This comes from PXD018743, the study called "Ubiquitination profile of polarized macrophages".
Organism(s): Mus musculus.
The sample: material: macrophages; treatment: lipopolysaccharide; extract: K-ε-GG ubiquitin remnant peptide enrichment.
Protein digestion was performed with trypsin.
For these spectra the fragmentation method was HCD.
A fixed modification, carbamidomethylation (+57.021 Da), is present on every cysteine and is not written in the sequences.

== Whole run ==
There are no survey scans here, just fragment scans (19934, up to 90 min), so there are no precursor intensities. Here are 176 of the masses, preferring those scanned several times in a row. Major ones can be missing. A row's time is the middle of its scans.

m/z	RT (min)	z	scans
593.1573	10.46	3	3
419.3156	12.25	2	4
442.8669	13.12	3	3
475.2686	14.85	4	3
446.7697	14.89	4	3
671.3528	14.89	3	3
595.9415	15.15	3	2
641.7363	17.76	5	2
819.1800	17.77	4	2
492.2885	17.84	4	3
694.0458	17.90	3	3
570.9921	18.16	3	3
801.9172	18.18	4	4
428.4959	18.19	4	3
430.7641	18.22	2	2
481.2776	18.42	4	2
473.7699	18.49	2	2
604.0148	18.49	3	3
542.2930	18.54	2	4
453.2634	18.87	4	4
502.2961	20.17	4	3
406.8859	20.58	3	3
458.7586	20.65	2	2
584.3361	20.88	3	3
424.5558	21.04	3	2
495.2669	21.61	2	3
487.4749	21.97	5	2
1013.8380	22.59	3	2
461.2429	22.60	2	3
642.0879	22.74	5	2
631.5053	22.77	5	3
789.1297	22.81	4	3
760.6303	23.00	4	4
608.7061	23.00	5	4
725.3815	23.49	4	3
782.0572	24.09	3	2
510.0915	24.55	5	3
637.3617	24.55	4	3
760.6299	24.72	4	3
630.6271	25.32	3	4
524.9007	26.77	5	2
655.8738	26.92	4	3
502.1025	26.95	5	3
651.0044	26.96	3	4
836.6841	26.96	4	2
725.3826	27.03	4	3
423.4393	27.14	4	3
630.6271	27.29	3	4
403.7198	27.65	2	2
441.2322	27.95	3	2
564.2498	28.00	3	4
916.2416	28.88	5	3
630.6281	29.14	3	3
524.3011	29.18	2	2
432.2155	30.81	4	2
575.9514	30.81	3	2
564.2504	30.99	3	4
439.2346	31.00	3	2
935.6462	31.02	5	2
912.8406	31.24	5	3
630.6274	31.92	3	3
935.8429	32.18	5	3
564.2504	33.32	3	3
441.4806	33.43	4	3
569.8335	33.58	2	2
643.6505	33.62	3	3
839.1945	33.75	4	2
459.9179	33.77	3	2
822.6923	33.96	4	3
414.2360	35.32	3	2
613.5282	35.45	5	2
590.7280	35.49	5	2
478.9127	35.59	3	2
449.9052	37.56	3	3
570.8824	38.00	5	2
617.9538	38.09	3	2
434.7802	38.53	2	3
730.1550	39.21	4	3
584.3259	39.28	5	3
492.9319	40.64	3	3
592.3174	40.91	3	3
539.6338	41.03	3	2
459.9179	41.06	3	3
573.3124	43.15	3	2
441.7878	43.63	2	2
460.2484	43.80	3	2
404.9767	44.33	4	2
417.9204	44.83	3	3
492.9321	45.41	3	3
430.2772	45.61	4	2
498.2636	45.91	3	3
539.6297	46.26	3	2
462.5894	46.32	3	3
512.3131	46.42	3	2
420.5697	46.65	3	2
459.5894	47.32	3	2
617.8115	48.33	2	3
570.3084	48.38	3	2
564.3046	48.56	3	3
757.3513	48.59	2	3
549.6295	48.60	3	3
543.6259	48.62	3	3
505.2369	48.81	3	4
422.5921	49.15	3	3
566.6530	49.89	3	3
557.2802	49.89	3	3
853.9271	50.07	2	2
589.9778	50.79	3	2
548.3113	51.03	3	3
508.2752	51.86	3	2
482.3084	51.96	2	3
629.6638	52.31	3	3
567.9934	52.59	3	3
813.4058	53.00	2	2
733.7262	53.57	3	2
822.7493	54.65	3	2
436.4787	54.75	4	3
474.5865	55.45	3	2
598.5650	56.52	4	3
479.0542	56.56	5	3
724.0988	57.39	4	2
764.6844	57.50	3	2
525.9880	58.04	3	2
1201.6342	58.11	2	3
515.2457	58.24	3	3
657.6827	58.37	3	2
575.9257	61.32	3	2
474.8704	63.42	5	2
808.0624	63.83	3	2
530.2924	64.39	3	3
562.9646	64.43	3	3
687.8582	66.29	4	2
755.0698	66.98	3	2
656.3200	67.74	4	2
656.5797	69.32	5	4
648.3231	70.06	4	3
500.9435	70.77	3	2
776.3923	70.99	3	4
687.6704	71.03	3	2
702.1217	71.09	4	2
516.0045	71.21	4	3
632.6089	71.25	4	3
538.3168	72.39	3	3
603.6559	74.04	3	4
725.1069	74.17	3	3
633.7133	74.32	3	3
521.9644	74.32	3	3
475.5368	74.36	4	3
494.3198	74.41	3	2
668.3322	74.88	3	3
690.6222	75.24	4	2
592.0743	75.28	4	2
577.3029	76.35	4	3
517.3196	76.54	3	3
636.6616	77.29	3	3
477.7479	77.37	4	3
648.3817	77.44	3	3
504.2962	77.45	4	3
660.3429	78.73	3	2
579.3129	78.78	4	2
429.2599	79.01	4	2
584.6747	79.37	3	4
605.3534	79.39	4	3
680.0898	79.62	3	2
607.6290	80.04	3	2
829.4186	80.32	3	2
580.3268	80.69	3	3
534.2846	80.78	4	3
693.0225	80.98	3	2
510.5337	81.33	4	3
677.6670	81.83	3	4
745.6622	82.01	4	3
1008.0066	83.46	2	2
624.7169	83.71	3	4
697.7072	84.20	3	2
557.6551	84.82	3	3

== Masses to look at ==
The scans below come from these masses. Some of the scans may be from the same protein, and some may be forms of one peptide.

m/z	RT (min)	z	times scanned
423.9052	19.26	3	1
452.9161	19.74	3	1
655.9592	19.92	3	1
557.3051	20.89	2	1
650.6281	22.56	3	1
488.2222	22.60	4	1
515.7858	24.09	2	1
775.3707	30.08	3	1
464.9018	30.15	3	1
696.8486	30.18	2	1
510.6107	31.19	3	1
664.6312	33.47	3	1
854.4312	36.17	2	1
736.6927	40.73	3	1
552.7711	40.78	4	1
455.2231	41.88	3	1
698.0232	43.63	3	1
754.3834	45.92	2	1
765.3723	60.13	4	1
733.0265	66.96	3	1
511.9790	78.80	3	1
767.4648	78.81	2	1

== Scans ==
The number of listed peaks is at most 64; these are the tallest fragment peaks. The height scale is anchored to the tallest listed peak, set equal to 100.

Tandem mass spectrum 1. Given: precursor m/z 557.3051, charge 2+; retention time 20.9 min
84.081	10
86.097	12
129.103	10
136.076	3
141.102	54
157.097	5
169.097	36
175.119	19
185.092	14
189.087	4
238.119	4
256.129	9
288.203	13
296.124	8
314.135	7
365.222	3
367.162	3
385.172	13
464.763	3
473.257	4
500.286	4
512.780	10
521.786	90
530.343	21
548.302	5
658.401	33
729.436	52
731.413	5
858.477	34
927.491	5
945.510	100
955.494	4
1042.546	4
Proposed peptide: APSEAQK(+114.04)IR, probability 99%
From: Ras association domain-containing protein 4 (Rassf4, Q8CB96)
Peaks accounted for:
86.097  imm(L/I)
141.102  a2
157.097  PS-CO internal
169.097  b2
175.119  y1
185.092  PS internal
238.119  b3-H2O
256.129  b3
288.203  y2
296.124  PSE-H2O internal
314.135  PSE internal
365.222  y5++
367.162  b4-H2O
385.172  b4
473.257  y7++
512.780  y8-H2O++
521.786  y8++
530.343  y3
548.302  precursor-H2O++
658.401  y4
729.436  y5
858.477  y6
945.510  y7

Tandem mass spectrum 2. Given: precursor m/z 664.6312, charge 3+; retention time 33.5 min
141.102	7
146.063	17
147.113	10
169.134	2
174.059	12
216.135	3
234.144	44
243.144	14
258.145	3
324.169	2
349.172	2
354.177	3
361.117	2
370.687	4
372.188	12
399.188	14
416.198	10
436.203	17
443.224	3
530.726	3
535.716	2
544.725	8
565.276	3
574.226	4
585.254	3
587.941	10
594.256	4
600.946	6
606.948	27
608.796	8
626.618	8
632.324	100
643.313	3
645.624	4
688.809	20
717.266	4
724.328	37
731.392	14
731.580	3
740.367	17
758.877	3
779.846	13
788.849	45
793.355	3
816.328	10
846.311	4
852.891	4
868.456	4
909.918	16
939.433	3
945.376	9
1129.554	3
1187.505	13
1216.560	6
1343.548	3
Proposed peptide: (+42.01)-MK(+114.04)EACSSSSHVPVSDSK, probability 99%
From: Ras association domain-containing protein 4 (Rassf4, Q8CB96)
Peaks accounted for:
146.063  a1
147.113  y1
174.059  b1
216.135  y2-H2O
234.144  y2
324.169  SHV internal
349.172  y3
354.177  K(+114.04)E-H2O internal
361.117  EAC internal
372.188  K(+114.04)E internal
399.188  PVSD internal
416.198  b2
436.203  y4
443.224  K(+114.04)EA internal
565.276  y11++
606.948  y16+++
608.796  y12++
632.324  y6
688.809  y13++
724.328  y14++
731.392  y7
779.846  y15-H2O++
788.849  y15++
846.311  b6-NH3
868.456  y8
909.918  y16++
1129.554  y11
1343.548  b11-NH3

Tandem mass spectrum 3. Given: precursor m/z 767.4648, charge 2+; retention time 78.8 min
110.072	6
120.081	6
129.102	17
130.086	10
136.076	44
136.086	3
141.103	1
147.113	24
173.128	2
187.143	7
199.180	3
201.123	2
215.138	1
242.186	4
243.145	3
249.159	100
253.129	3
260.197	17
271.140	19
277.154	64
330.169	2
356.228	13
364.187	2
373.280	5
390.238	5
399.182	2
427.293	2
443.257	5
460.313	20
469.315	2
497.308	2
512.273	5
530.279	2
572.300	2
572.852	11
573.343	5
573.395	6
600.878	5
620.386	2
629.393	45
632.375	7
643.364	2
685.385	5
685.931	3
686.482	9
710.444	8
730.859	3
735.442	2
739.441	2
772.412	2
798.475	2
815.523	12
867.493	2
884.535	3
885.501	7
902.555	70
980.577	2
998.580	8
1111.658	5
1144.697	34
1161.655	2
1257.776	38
Proposed peptide: YILK(+114.04)SELLSLLK, probability 99%
From: Ras association domain-containing protein 4 (Rassf4, Q8CB96)
Peaks accounted for:
129.102  y1-H2O
130.086  y1-NH3
136.076  imm(Y)
147.113  y1
173.128  LS-CO internal
201.123  LS internal
242.186  y2-H2O
249.159  a2
260.197  y2
277.154  b2
356.228  LK(+114.04) internal
373.280  y3
390.238  b3
427.293  LLSL internal
460.313  y4
469.315  ILK(+114.04) internal
572.300  LK(+114.04)SE internal
572.852  y9++
573.395  y5
620.386  y10-H2O++
629.393  y10++
632.375  b4
685.931  y11++
686.482  y6
815.523  y7
902.555  y8
1144.697  y9
1161.655  b9
1257.776  y10

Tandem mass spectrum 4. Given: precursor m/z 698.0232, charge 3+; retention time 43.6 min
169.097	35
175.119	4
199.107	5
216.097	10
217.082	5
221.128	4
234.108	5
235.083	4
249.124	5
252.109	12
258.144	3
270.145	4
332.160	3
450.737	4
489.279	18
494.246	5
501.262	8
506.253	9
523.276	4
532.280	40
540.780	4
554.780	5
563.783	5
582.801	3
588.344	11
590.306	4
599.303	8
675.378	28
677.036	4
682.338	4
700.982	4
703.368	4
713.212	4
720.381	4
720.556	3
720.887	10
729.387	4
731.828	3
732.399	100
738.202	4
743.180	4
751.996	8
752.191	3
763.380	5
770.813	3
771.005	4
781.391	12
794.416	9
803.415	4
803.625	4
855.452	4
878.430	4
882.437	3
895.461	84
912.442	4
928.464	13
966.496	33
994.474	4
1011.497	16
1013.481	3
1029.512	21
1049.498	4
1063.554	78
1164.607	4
Proposed peptide: NHK(+114.04)TSVFTPAYGSVTNVR, probability 99%
From: Ras association domain-containing protein 4 (Rassf4, Q8CB96) (or a close relative)
Peaks accounted for:
169.097  PA internal
175.119  y1
199.107  TP internal
216.097  TN internal
221.128  FT-CO internal
235.083  b2-NH3
249.124  FT internal
252.109  b2
270.145  TPA internal
332.160  PAY internal
489.279  y4
494.246  b3
506.253  b8-H2O++
523.276  y10-H2O++
532.280  y10++
554.780  b9-H2O++
563.783  b9++
582.801  y11++
588.344  y5
590.306  b10-H2O++
599.303  b10++
675.378  y6
732.399  y7
763.380  b6-H2O
781.391  b6
878.430  y8-NH3
895.461  y8
928.464  b7
966.496  y9
1011.497  b8-H2O
1029.512  b8
1063.554  y10
1164.607  y11

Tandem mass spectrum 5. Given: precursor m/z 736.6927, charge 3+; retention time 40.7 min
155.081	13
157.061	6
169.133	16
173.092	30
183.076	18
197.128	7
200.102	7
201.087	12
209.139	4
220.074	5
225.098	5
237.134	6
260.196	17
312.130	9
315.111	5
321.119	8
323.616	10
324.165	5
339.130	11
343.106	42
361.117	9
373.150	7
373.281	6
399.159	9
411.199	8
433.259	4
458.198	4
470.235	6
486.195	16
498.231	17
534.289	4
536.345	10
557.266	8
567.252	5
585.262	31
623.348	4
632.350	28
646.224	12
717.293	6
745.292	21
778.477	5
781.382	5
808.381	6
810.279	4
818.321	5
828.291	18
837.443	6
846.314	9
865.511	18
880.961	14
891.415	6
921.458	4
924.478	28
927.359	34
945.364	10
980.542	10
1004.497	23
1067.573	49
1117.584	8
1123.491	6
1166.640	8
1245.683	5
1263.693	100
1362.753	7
Proposed peptide: EACSSSSHVPVSDSK(+114.04)YILK, probability 99%
From: Ras association domain-containing protein 4 (Rassf4, Q8CB96)
Peaks accounted for:
169.133  VP-CO internal
173.092  a2
183.076  b2-H2O
197.128  VP internal
201.087  b2
209.139  HV-CO internal
225.098  SH internal
237.134  HV internal
260.196  y2
312.130  SSH internal
324.165  SHV internal
343.106  b3-H2O
361.117  b3
373.281  y3
399.159  SSSH internal
411.199  SSHV internal
433.259  y6++
534.289  y8++
536.345  y4
623.348  y10-H2O++
632.350  y10++
778.477  y5
828.291  b8-H2O
837.443  y14++
865.511  y6
880.961  y15++
924.478  y16++
927.359  b9-H2O
945.364  b9
980.542  y7
1004.497  y17++
1067.573  y8
1123.491  b11-H2O
1166.640  y9
1245.683  y10-H2O
1263.693  y10
1362.753  y11

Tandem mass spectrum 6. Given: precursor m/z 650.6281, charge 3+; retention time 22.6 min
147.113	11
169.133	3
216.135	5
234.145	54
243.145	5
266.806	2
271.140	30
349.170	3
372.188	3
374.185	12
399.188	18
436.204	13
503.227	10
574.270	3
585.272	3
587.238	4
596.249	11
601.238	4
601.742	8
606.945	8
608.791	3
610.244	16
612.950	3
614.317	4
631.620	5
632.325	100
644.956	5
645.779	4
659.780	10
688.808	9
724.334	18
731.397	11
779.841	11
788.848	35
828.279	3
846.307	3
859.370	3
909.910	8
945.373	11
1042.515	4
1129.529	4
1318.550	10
Compared with scan 2, the neutral mass is about 42.01 Da lighter. The peaks in common include scan 2's y6, y7, y12++, y13++, y14++, y15++, y16++ and y16+++. Moved by the same mass: scan 2's b2 to 374.185.
Proposed peptide: MK(+114.04)EACSSSSHVPVSDSK, probability 99%
From: Ras association domain-containing protein 4 (Rassf4, Q8CB96)
Peaks accounted for:
147.113  y1
216.135  y2-H2O
234.145  y2
349.170  y3
372.188  K(+114.04)E internal
374.185  b2
399.188  PVSD internal
436.204  y4
503.227  b3
574.270  b4
601.238  b10-H2O++
606.945  y16+++
608.791  y12++
610.244  b10++
614.317  y6-H2O
632.325  y6
644.956  precursor-NH3+++
659.780  b11++
688.808  y13++
724.334  y14++
731.397  y7
779.841  y15-H2O++
788.848  y15++
909.910  y16++
1042.515  y10
1318.550  b11

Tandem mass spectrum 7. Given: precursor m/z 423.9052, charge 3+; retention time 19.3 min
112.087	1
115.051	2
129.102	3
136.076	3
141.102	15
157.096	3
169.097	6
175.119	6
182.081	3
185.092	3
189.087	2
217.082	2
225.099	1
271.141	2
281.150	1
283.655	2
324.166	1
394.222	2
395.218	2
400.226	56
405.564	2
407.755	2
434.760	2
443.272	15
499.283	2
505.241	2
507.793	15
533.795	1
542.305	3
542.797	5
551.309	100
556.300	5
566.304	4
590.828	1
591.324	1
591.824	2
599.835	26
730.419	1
Relative to scan 1, this peptide measures about 156.10 Da heavier. Recurring here: that scan's b2 and y1. Shifted by that mass, divided by the ion's charge: that scan's y5++ to 443.272 (y6++ here), y7++ to 551.309 (y8++ here), y8++ to 599.835 (y9++ here).
Proposed peptide: APSEAQK(+114.04)IRR, probability 95%
From: Ras association domain-containing protein 4 (Rassf4, Q8CB96)
Peaks accounted for:
112.087  imm(R-NH3)
141.102  a2
157.096  PS-CO internal
169.097  b2
175.119  y1
185.092  PS internal
189.087  SE-CO internal
217.082  SE internal
400.226  y9+++
407.755  y5++
434.760  y6-NH3++
443.272  y6++
499.283  y7-NH3++
507.793  y7++
542.305  y8-H2O++
542.797  y8-NH3++
551.309  y8++
590.828  y9-H2O++
591.324  y9-NH3++
591.824  y9-NH3++ iso1
599.835  y9++

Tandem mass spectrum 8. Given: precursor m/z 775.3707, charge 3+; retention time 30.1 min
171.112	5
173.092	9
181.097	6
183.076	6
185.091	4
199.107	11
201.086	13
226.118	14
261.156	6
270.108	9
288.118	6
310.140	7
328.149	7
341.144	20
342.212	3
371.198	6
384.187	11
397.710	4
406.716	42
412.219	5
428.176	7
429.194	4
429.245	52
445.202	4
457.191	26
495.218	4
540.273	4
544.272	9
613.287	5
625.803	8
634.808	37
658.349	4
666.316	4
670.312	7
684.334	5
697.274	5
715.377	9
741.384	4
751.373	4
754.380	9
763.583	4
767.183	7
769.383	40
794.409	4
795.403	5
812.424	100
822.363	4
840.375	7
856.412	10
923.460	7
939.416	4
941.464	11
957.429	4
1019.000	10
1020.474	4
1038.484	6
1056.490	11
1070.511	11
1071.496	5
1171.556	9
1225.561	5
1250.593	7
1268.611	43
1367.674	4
Proposed peptide: EASPQDSK(+114.04)VPTEEPGTQPANK, probability 99%
From: Ras association domain-containing protein 4 (Rassf4, Q8CB96)
Peaks accounted for:
171.112  PT-CO internal
173.092  a2
181.097  PT-H2O internal
183.076  b2-H2O
185.091  SP internal
199.107  PT internal
201.086  b2
226.118  PQ internal
261.156  y2
270.108  b3-H2O
288.118  b3
310.140  PTE-H2O internal
328.149  PTE internal
341.144  PQD internal
342.212  K(+114.04)V internal
384.187  ASPQ internal
397.710  y8-H2O++
406.716  y8++
412.219  y4-NH3
428.176  SPQD internal
429.245  y4
445.202  DSK(+114.04) internal
457.191  PTEE internal
495.218  b5-H2O
540.273  y5-NH3
544.272  DSK(+114.04)V internal
625.803  y12-H2O++
634.808  y12++
658.349  y6
670.312  PQDSK(+114.04) internal
684.334  y13++
697.274  b7-H2O
715.377  y7
769.383  PQDSK(+114.04)V internal
794.409  y8-H2O
795.403  y8-NH3
812.424  y8
923.460  y9-H2O
939.416  b8-H2O
941.464  y9
957.429  b8
1019.000  y18++
1038.484  b9-H2O
1056.490  b9
1070.511  y10
1171.556  y11
1250.593  y12-H2O
1268.611  y12
1367.674  y13

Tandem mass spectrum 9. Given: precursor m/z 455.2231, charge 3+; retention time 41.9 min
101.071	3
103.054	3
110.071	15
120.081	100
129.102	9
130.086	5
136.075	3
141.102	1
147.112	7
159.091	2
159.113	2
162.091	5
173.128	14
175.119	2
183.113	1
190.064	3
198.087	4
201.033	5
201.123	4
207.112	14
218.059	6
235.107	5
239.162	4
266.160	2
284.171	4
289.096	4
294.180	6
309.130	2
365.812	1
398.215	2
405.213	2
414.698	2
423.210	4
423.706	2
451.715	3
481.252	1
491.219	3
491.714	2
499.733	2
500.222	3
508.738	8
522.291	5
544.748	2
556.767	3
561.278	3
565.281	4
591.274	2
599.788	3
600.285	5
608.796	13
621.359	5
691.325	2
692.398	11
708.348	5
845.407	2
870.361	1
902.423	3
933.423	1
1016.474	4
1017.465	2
Proposed peptide: FSINGHFYNHK, probability 99%
From: Ras association domain-containing protein 4 (Rassf4, Q8CB96) (or a close relative)
Peaks accounted for:
110.071  imm(H)
120.081  imm(F)
129.102  y1-H2O
130.086  y1-NH3
136.075  imm(Y)
147.112  y1
173.128  SI-CO internal
183.113  SI-H2O internal
201.123  SI internal
207.112  a2
235.107  b2
266.160  y2-H2O
284.171  y2
309.130  NGH internal
398.215  y3
414.698  y6-NH3++
423.210  y6++
451.715  y7++
500.222  y8-NH3++
508.738  y8++
556.767  y9-NH3++
561.278  y4
565.281  y9++
599.788  y10-H2O++
600.285  y10-NH3++
608.796  y10++
691.325  y5-NH3
708.348  y5
845.407  y6
902.423  y7
1016.474  y8

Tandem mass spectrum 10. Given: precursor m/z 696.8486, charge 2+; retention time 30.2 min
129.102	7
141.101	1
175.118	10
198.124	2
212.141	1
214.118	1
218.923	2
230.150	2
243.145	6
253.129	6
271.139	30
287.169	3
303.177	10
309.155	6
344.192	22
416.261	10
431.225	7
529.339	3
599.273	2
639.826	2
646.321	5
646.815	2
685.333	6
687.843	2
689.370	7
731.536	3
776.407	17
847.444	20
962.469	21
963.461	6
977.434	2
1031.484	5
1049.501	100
Proposed peptide: TK(+114.04)SDASCIIQR, probability 99%
From: Ras association domain-containing protein 4 (Rassf4, Q8CB96)
Peaks accounted for:
175.118  y1
303.177  y2
344.192  b2
416.261  y3
431.225  b3
529.339  y4
599.273  b5-H2O
646.321  y10++
687.843  precursor-H2O++
689.370  y5
776.407  y6
847.444  y7
962.469  y8
977.434  b8
1031.484  y9-H2O
1049.501  y9

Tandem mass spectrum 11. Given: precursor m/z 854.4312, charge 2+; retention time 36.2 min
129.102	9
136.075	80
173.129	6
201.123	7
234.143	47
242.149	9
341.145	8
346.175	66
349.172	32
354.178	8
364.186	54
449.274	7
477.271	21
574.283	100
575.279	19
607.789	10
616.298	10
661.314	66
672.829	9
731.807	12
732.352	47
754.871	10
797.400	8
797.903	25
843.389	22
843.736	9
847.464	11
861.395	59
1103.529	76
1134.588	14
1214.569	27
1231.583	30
Proposed peptide: LSYLQK(+114.04)EASPQDSK, probability 99%
From: Ras association domain-containing protein 4 (Rassf4, Q8CB96)
Peaks accounted for:
129.102  y1-H2O
136.075  imm(Y)
173.129  a2
201.123  b2
234.143  y2
242.149  LQ internal
341.145  PQD internal
346.175  b3-H2O
349.172  y3
364.186  b3
449.274  a4
477.271  b4
574.283  y5
607.789  y10-NH3++
616.298  y10++
661.314  y6
732.352  y7
843.389  y8-H2O
847.464  b6
861.395  y8
1103.529  y9
1134.588  b9
1214.569  y10-NH3
1231.583  y10

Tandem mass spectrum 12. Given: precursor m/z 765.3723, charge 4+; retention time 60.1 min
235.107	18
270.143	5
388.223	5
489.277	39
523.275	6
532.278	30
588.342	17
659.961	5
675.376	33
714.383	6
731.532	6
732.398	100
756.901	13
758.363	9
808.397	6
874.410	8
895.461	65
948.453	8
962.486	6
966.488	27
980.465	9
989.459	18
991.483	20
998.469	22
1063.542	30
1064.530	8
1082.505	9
Compared with scan 4, this peptide measures about 966.41 Da heavier. Shared peaks include scan 4's y4, y5, y6, y7, y8, y9, y10 and y10++. Shifted by that mass, divided by the ion's charge: that scan's b10++ to 1082.505 (b18++ here).
Proposed peptide: FSIN(+0.98)GHFYNHK(+114.04)TSVFTPAYGSVTNVR, probability 75% or FSINGHFYN(+0.98)HK(+114.04)TSVFTPAYGSVTNVR, probability 15%
From: Ras association domain-containing protein 4 (Rassf4, Q8CB96) (or a close relative)
Peaks accounted for under the best match:
235.107  b2
270.143  TPA internal
388.223  y3
489.277  y4
523.275  y10-H2O++
532.278  y10++
588.342  y5
675.376  y6
714.383  y7-H2O
732.398  y7
874.410  b14++
895.461  y8
966.488  y9
989.459  b16-H2O++
998.469  b16++
1063.542  y10
1082.505  b18++

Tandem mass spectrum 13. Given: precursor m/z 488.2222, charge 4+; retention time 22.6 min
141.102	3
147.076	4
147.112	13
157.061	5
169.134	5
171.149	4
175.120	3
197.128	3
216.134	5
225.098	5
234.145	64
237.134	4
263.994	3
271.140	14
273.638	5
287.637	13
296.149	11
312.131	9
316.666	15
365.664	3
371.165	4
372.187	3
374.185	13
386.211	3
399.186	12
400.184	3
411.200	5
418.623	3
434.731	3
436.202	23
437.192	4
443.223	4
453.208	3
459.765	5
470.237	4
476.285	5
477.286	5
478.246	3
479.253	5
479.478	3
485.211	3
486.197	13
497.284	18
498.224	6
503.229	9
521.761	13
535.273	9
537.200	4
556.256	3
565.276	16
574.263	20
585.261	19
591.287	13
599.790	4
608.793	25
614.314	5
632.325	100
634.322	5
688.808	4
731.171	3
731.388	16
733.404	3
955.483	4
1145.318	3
Same neutral mass as scan 6, at another charge and at about the same time. The peaks in common include that scan's b4, y1, y2, y4, y6, y7, y12++ and y13++.
Proposed peptide: MK(+114.04)EACSSSSHVPVSDSK, probability 99%
From: Ras association domain-containing protein 4 (Rassf4, Q8CB96)
Peaks accounted for:
147.112  y1
169.134  VP-CO internal
197.128  VP internal
216.134  y2-H2O
225.098  SH internal
234.145  y2
237.134  HV internal
287.637  b4++
312.131  SSH internal
316.666  y6++
372.187  K(+114.04)E internal
374.185  b2
399.186  PVSD internal
411.200  SSHV internal
434.731  y8++
436.202  y4
443.223  K(+114.04)EA internal
478.246  y9++
486.197  b3-NH3
503.229  b3
521.761  y10++
535.273  y5
556.256  b4-H2O
565.276  y11++
574.263  b4
599.790  y12-H2O++
608.793  y12++
614.314  y6-H2O
632.325  y6
688.808  y13++
731.388  y7
955.483  y9

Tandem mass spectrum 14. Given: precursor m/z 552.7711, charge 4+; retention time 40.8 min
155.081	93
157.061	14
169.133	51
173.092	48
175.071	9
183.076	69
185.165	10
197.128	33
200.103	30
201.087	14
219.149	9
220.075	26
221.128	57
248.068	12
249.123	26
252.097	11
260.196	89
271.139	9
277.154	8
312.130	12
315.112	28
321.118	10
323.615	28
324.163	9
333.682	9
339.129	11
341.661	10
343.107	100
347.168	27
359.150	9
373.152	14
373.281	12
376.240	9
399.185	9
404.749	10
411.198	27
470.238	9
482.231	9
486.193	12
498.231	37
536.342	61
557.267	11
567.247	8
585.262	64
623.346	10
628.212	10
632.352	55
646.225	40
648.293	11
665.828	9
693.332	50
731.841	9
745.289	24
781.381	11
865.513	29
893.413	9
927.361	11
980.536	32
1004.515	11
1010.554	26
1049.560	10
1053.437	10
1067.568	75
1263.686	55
The same neutral mass as scan 5, at another charge and at about the same time. Recurring here: that scan's y2, y3, y4, y6, y7, y8, y10 and y10++.
Proposed peptide: EACSSSSHVPVSDSK(+114.04)YILK, probability 90%
From: Ras association domain-containing protein 4 (Rassf4, Q8CB96)
Peaks accounted for:
157.061  SS-H2O internal
169.133  VP-CO internal
173.092  a2
175.071  SS internal
183.076  b2-H2O
197.128  VP internal
201.087  b2
220.075  CS-CO internal
248.068  CS internal
260.196  y2
277.154  YI internal
312.130  SSH internal
324.163  SHV internal
343.107  b3-H2O
373.281  y3
399.185  PVSD internal
411.198  SSHV internal
536.342  y4
623.346  y10-H2O++
632.352  y10++
865.513  y6
927.361  b9-H2O
980.536  y7
1049.560  y8-H2O
1067.568  y8
1263.686  y10

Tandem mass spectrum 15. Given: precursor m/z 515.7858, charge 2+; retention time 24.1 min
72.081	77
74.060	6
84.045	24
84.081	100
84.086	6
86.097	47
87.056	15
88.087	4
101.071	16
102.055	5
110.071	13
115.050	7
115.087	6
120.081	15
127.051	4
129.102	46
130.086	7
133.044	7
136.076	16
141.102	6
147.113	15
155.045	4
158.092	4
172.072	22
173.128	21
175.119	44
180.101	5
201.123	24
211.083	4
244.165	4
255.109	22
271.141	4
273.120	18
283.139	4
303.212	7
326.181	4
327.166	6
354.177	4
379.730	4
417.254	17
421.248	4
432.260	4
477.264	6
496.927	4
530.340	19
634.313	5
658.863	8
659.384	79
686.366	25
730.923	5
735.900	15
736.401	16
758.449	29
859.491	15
Proposed peptide: NGTK(+114.04)DLIR, probability 25% or something else, probability 75%
From: E1A-binding protein p400 (Ep400, Q8CHI8), if the peptide is right
Peaks accounted for:
74.060  imm(T)
86.097  imm(L/I)
87.056  a1
155.045  b2-NH3
158.092  y1-NH3
172.072  b2
175.119  y1
255.109  b3-H2O
273.120  b3
379.730  y5++
421.248  y6-H2O++
758.449  y5

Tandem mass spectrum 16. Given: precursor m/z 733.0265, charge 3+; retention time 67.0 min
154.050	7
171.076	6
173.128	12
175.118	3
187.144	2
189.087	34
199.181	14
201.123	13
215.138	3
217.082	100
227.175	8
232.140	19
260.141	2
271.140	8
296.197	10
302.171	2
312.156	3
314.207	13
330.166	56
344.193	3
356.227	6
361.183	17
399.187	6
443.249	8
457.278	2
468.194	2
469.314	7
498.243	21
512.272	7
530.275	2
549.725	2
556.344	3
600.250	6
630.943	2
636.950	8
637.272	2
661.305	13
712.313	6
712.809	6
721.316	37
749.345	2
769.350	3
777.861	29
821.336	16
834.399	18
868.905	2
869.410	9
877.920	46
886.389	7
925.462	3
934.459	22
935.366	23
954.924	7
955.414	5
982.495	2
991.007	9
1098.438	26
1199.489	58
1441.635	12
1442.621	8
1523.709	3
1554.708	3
Proposed peptide: SELLSLLK(+114.04)TYNCYHEGR, probability 99%
From: Ras association domain-containing protein 4 (Rassf4, Q8CB96)
Peaks accounted for:
173.128  LS-CO internal
175.118  y1
189.087  a2
199.181  LL-CO internal
201.123  LS internal
217.082  b2
227.175  LL internal
232.140  y2
296.197  LLS-H2O internal
302.171  a3
312.156  b3-H2O
314.207  LLS internal
330.166  b3
344.193  K(+114.04)T internal
356.227  LK(+114.04) internal
361.183  y3
443.249  b4
457.278  LK(+114.04)T internal
468.194  y7++
469.314  LLK(+114.04) internal
498.243  y4
512.272  b5-H2O
530.275  b5
549.725  y8++
556.344  SLLK(+114.04) internal
600.250  y9++
661.305  y5
712.313  y10-H2O++
712.809  y10-NH3++
721.316  y10++
769.350  y11-NH3++
777.861  y11++
821.336  y6
834.399  y12++
868.905  y13-H2O++
869.410  y13-NH3++
877.920  y13++
925.462  y14-H2O++
934.459  y14++
935.366  y7
982.495  y15-NH3++
991.007  y15++
1098.438  y8
1199.489  y9
1441.635  y10
1554.708  y11

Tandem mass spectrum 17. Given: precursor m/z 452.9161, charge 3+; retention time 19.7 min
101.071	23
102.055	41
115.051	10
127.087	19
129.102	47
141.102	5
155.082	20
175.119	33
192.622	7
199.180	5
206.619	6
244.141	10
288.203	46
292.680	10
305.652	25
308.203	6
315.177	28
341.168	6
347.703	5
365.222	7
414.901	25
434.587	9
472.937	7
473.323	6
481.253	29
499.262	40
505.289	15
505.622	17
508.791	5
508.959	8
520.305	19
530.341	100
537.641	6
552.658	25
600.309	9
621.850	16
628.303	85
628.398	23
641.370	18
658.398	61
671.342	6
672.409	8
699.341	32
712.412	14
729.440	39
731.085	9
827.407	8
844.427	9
Compared with scan 1, this peptide measures about 243.13 Da heavier. Recurring here: scan 1's y1, y2, y3, y4, y5 and y5++. Moved by the same mass: scan 1's b3 to 499.262 (b5 here), b4 to 628.303 (b6 here).
Proposed peptide: SRAPSEAQK(+114.04)IR, probability 99%
From: Ras association domain-containing protein 4 (Rassf4, Q8CB96)
Peaks accounted for:
101.071  imm(Q)
102.055  imm(E)
175.119  y1
206.619  b4++
244.141  b2
288.203  y2
305.652  b6-H2O++
315.177  b3
341.168  b7-H2O++
365.222  y5++
481.253  b5-H2O
499.262  b5
530.341  y3
600.309  a6
628.303  b6
641.370  y4-NH3
658.398  y4
699.341  b7
712.412  y5-NH3
729.440  y5
827.407  b8

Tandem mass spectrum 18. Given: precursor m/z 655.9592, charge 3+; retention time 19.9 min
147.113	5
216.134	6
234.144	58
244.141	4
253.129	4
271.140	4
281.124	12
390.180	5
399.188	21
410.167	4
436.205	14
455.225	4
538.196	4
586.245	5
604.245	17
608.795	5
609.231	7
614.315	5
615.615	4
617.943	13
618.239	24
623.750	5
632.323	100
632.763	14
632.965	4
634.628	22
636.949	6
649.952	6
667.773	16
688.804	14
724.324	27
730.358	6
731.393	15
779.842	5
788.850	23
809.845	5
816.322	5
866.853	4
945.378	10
Compared with scan 6, this peptide measures about 15.99 Da heavier. Shared peaks include that scan's y2, y4, y6, y7, y12++, y13++, y14++ and y15++. Moved by the same mass, divided by the ion's charge: that scan's b2 to 390.180, b10++ to 618.239, b11++ to 667.773.
Proposed peptide: M(+15.99)K(+114.04)EACSSSSHVPVSDSK, probability 99%
From: Ras association domain-containing protein 4 (Rassf4, Q8CB96)
Peaks accounted for:
147.113  y1
216.134  y2-H2O
234.144  y2
390.180  b2
399.188  PVSD internal
410.167  b6-H2O++
436.205  y4
455.225  b3-CH4SO
608.795  y12++
609.231  b10-H2O++
614.315  y6-H2O
618.239  b10++
632.323  y6
634.628  precursor-CH4SO+++
649.952  precursor-H2O+++
667.773  b11++
688.804  y13++
724.324  y14++
731.393  y7
779.842  y15-H2O++
788.850  y15++
866.853  b15++

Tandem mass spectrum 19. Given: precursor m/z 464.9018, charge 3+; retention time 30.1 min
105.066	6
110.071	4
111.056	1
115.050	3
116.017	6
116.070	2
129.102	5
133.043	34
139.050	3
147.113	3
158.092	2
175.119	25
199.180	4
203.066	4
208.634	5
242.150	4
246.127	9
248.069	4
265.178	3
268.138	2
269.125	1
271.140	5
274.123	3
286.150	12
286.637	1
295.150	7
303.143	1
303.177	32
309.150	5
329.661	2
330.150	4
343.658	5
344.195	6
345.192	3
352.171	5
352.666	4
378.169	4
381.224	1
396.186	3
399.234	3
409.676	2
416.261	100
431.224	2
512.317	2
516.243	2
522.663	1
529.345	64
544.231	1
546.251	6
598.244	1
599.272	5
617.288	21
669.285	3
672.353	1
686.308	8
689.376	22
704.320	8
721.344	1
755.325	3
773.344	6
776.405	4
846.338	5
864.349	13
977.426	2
Same neutral mass as scan 10, in a different charge state and at about the same time. The peaks in common include that scan's b3, b8, y1, y2, y3, y4, y5 and y6.
Proposed peptide: TK(+114.04)SDASCIIQR, probability 99%
From: Ras association domain-containing protein 4 (Rassf4, Q8CB96)
Peaks accounted for:
133.043  imm(C(cam))
158.092  y1-NH3
175.119  y1
203.066  SD internal
208.634  y3++
242.150  IQ internal
246.127  CI-CO internal
248.069  SC internal
265.178  y4++
274.123  CI internal
286.150  y2-NH3
303.177  y2
309.150  b5++
343.658  b6-H2O++
344.195  b2
345.192  y5++
352.666  b6++
399.234  y3-NH3
416.261  y3
431.224  b3
512.317  y4-NH3
516.243  K(+114.04)SDA internal
529.345  y4
546.251  b4
599.272  b5-H2O
617.288  b5
672.353  y5-NH3
686.308  b6-H2O
689.376  y5
704.320  b6
776.405  y6
846.338  b7-H2O
864.349  b7
977.426  b8

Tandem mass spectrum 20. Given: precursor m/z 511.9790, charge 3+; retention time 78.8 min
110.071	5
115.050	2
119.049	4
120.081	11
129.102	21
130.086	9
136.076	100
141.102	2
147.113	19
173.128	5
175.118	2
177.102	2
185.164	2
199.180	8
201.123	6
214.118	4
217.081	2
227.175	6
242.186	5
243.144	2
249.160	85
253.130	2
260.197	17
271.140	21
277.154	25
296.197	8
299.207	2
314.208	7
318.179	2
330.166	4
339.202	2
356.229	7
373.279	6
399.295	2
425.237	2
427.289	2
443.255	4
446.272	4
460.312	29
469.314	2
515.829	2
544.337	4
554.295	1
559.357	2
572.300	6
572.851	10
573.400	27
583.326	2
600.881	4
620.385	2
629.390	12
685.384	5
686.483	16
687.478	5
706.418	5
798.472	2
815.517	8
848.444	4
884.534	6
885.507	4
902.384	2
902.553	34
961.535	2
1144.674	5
Same neutral mass as scan 3, in a different charge state and at about the same time. Recurring here: that scan's y3, y4, y5, y6, y7, y8, y9++ and y10++.
Proposed peptide: YILK(+114.04)SELLSLLK, probability 99%
From: Ras association domain-containing protein 4 (Rassf4, Q8CB96)
Peaks accounted for:
129.102  y1-H2O
130.086  y1-NH3
136.076  imm(Y)
147.113  y1
173.128  LS-CO internal
199.180  IL-CO internal
201.123  LS internal
217.081  SE internal
227.175  IL internal
242.186  y2-H2O
249.160  a2
260.197  y2
277.154  b2
296.197  LLS-H2O internal
314.208  LLS internal
330.166  SEL internal
356.229  LK(+114.04) internal
373.279  y3
427.289  LLSL internal
460.312  y4
469.314  ILK(+114.04) internal
572.300  LK(+114.04)SE internal
572.851  y9++
573.400  y5
620.385  y10-H2O++
629.390  y10++
686.483  y6
815.517  y7
848.444  b6
884.534  y8-H2O
902.553  y8
961.535  b7

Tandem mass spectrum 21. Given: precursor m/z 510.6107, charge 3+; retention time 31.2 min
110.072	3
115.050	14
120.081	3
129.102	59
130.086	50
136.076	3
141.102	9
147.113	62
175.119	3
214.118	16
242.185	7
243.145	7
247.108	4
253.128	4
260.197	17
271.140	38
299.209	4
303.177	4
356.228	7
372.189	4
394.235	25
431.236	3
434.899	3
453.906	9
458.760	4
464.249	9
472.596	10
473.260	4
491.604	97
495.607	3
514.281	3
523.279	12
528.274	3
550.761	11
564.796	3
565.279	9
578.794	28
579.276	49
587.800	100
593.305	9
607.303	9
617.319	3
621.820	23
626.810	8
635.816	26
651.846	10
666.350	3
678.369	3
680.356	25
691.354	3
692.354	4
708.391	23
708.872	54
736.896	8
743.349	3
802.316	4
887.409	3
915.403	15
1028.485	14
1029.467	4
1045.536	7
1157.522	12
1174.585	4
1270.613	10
Proposed peptide: LK(+114.04)EEEEREIIK, probability 99%
From: Ras association domain-containing protein 4 (Rassf4, Q8CB96)
Peaks accounted for:
129.102  y1-H2O
130.086  y1-NH3
147.113  y1
242.185  y2-H2O
260.197  y2
356.228  b2
372.189  b5++
394.235  y6++
458.760  y7++
514.281  y8-H2O++
523.279  y8++
528.274  EREI internal
578.794  y9-H2O++
579.276  b8++
587.800  y9++
626.810  b9-H2O++
635.816  b9++
692.354  b10++
708.872  y10++
743.349  b5
1028.485  b7
1045.536  y8
1157.522  b8
1174.585  y9
1270.613  b9

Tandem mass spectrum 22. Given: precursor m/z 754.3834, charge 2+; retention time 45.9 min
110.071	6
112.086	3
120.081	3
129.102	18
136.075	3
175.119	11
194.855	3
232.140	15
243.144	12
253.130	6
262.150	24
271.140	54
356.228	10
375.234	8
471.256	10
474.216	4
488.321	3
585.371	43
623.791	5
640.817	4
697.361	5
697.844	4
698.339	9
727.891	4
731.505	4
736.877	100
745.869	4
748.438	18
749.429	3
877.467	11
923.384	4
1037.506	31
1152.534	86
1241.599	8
Proposed peptide: LK(+114.04)DCEYPLISR, probability 99%
From: Ras association domain-containing protein 4 (Rassf4, Q8CB96)
Peaks accounted for:
112.086  imm(R-NH3)
136.075  imm(Y)
175.119  y1
262.150  y2
356.228  b2
375.234  y3
471.256  b3
488.321  y4
585.371  y5
697.844  y10++
745.869  precursor-NH3++
748.438  y6
877.467  y7
923.384  b6
1037.506  y8
1152.534  y9

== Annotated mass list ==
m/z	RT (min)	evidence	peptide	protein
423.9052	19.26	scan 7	APSEAQK(+114.04)IRR	Rassf4
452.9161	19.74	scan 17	SRAPSEAQK(+114.04)IR	Rassf4
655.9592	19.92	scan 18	M(+15.99)K(+114.04)EACSSSSHVPVSDSK	Rassf4
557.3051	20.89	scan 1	APSEAQK(+114.04)IR	Rassf4
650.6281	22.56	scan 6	MK(+114.04)EACSSSSHVPVSDSK	Rassf4
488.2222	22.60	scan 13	MK(+114.04)EACSSSSHVPVSDSK	Rassf4
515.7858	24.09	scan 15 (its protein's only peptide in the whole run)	NGTK(+114.04)DLIR (only a guess)	Ep400, if the peptide is right (rests on one peptide)
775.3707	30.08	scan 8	EASPQDSK(+114.04)VPTEEPGTQPANK	Rassf4
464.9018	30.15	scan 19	TK(+114.04)SDASCIIQR	Rassf4
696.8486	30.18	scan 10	TK(+114.04)SDASCIIQR	Rassf4
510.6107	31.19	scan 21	LK(+114.04)EEEEREIIK	Rassf4
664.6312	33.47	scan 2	(+42.01)-MK(+114.04)EACSSSSHVPVSDSK	Rassf4
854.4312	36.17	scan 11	LSYLQK(+114.04)EASPQDSK	Rassf4
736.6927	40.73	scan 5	EACSSSSHVPVSDSK(+114.04)YILK	Rassf4
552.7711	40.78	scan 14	EACSSSSHVPVSDSK(+114.04)YILK	Rassf4
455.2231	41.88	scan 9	FSINGHFYNHK	Rassf4 (or a close relative)
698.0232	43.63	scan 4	NHK(+114.04)TSVFTPAYGSVTNVR	Rassf4 (or a close relative)
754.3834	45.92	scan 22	LK(+114.04)DCEYPLISR	Rassf4
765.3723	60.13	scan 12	FSIN(+0.98)GHFYNHK(+114.04)TSVFTPAYGSVTNVR (uncertain)	Rassf4 (or a close relative)
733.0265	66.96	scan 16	SELLSLLK(+114.04)TYNCYHEGR	Rassf4
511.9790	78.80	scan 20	YILK(+114.04)SELLSLLK	Rassf4
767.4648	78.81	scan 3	YILK(+114.04)SELLSLLK	Rassf4

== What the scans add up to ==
- Scans 1, 2, 3, 4, 5, 6, 7, 8, 9, 10, 11, 12, 13, 14, 16, 17, 18, 19, 20, 21 and 22: 15 peptides of Ras association domain-containing protein 4 (Rassf4, Q8CB96). These scans cover residues 1-38, 90-116, 140-150, 154-165, 168-193, 234-244 and 289-299 of its 322 residues. 3 of the peptides could also come from a close relative.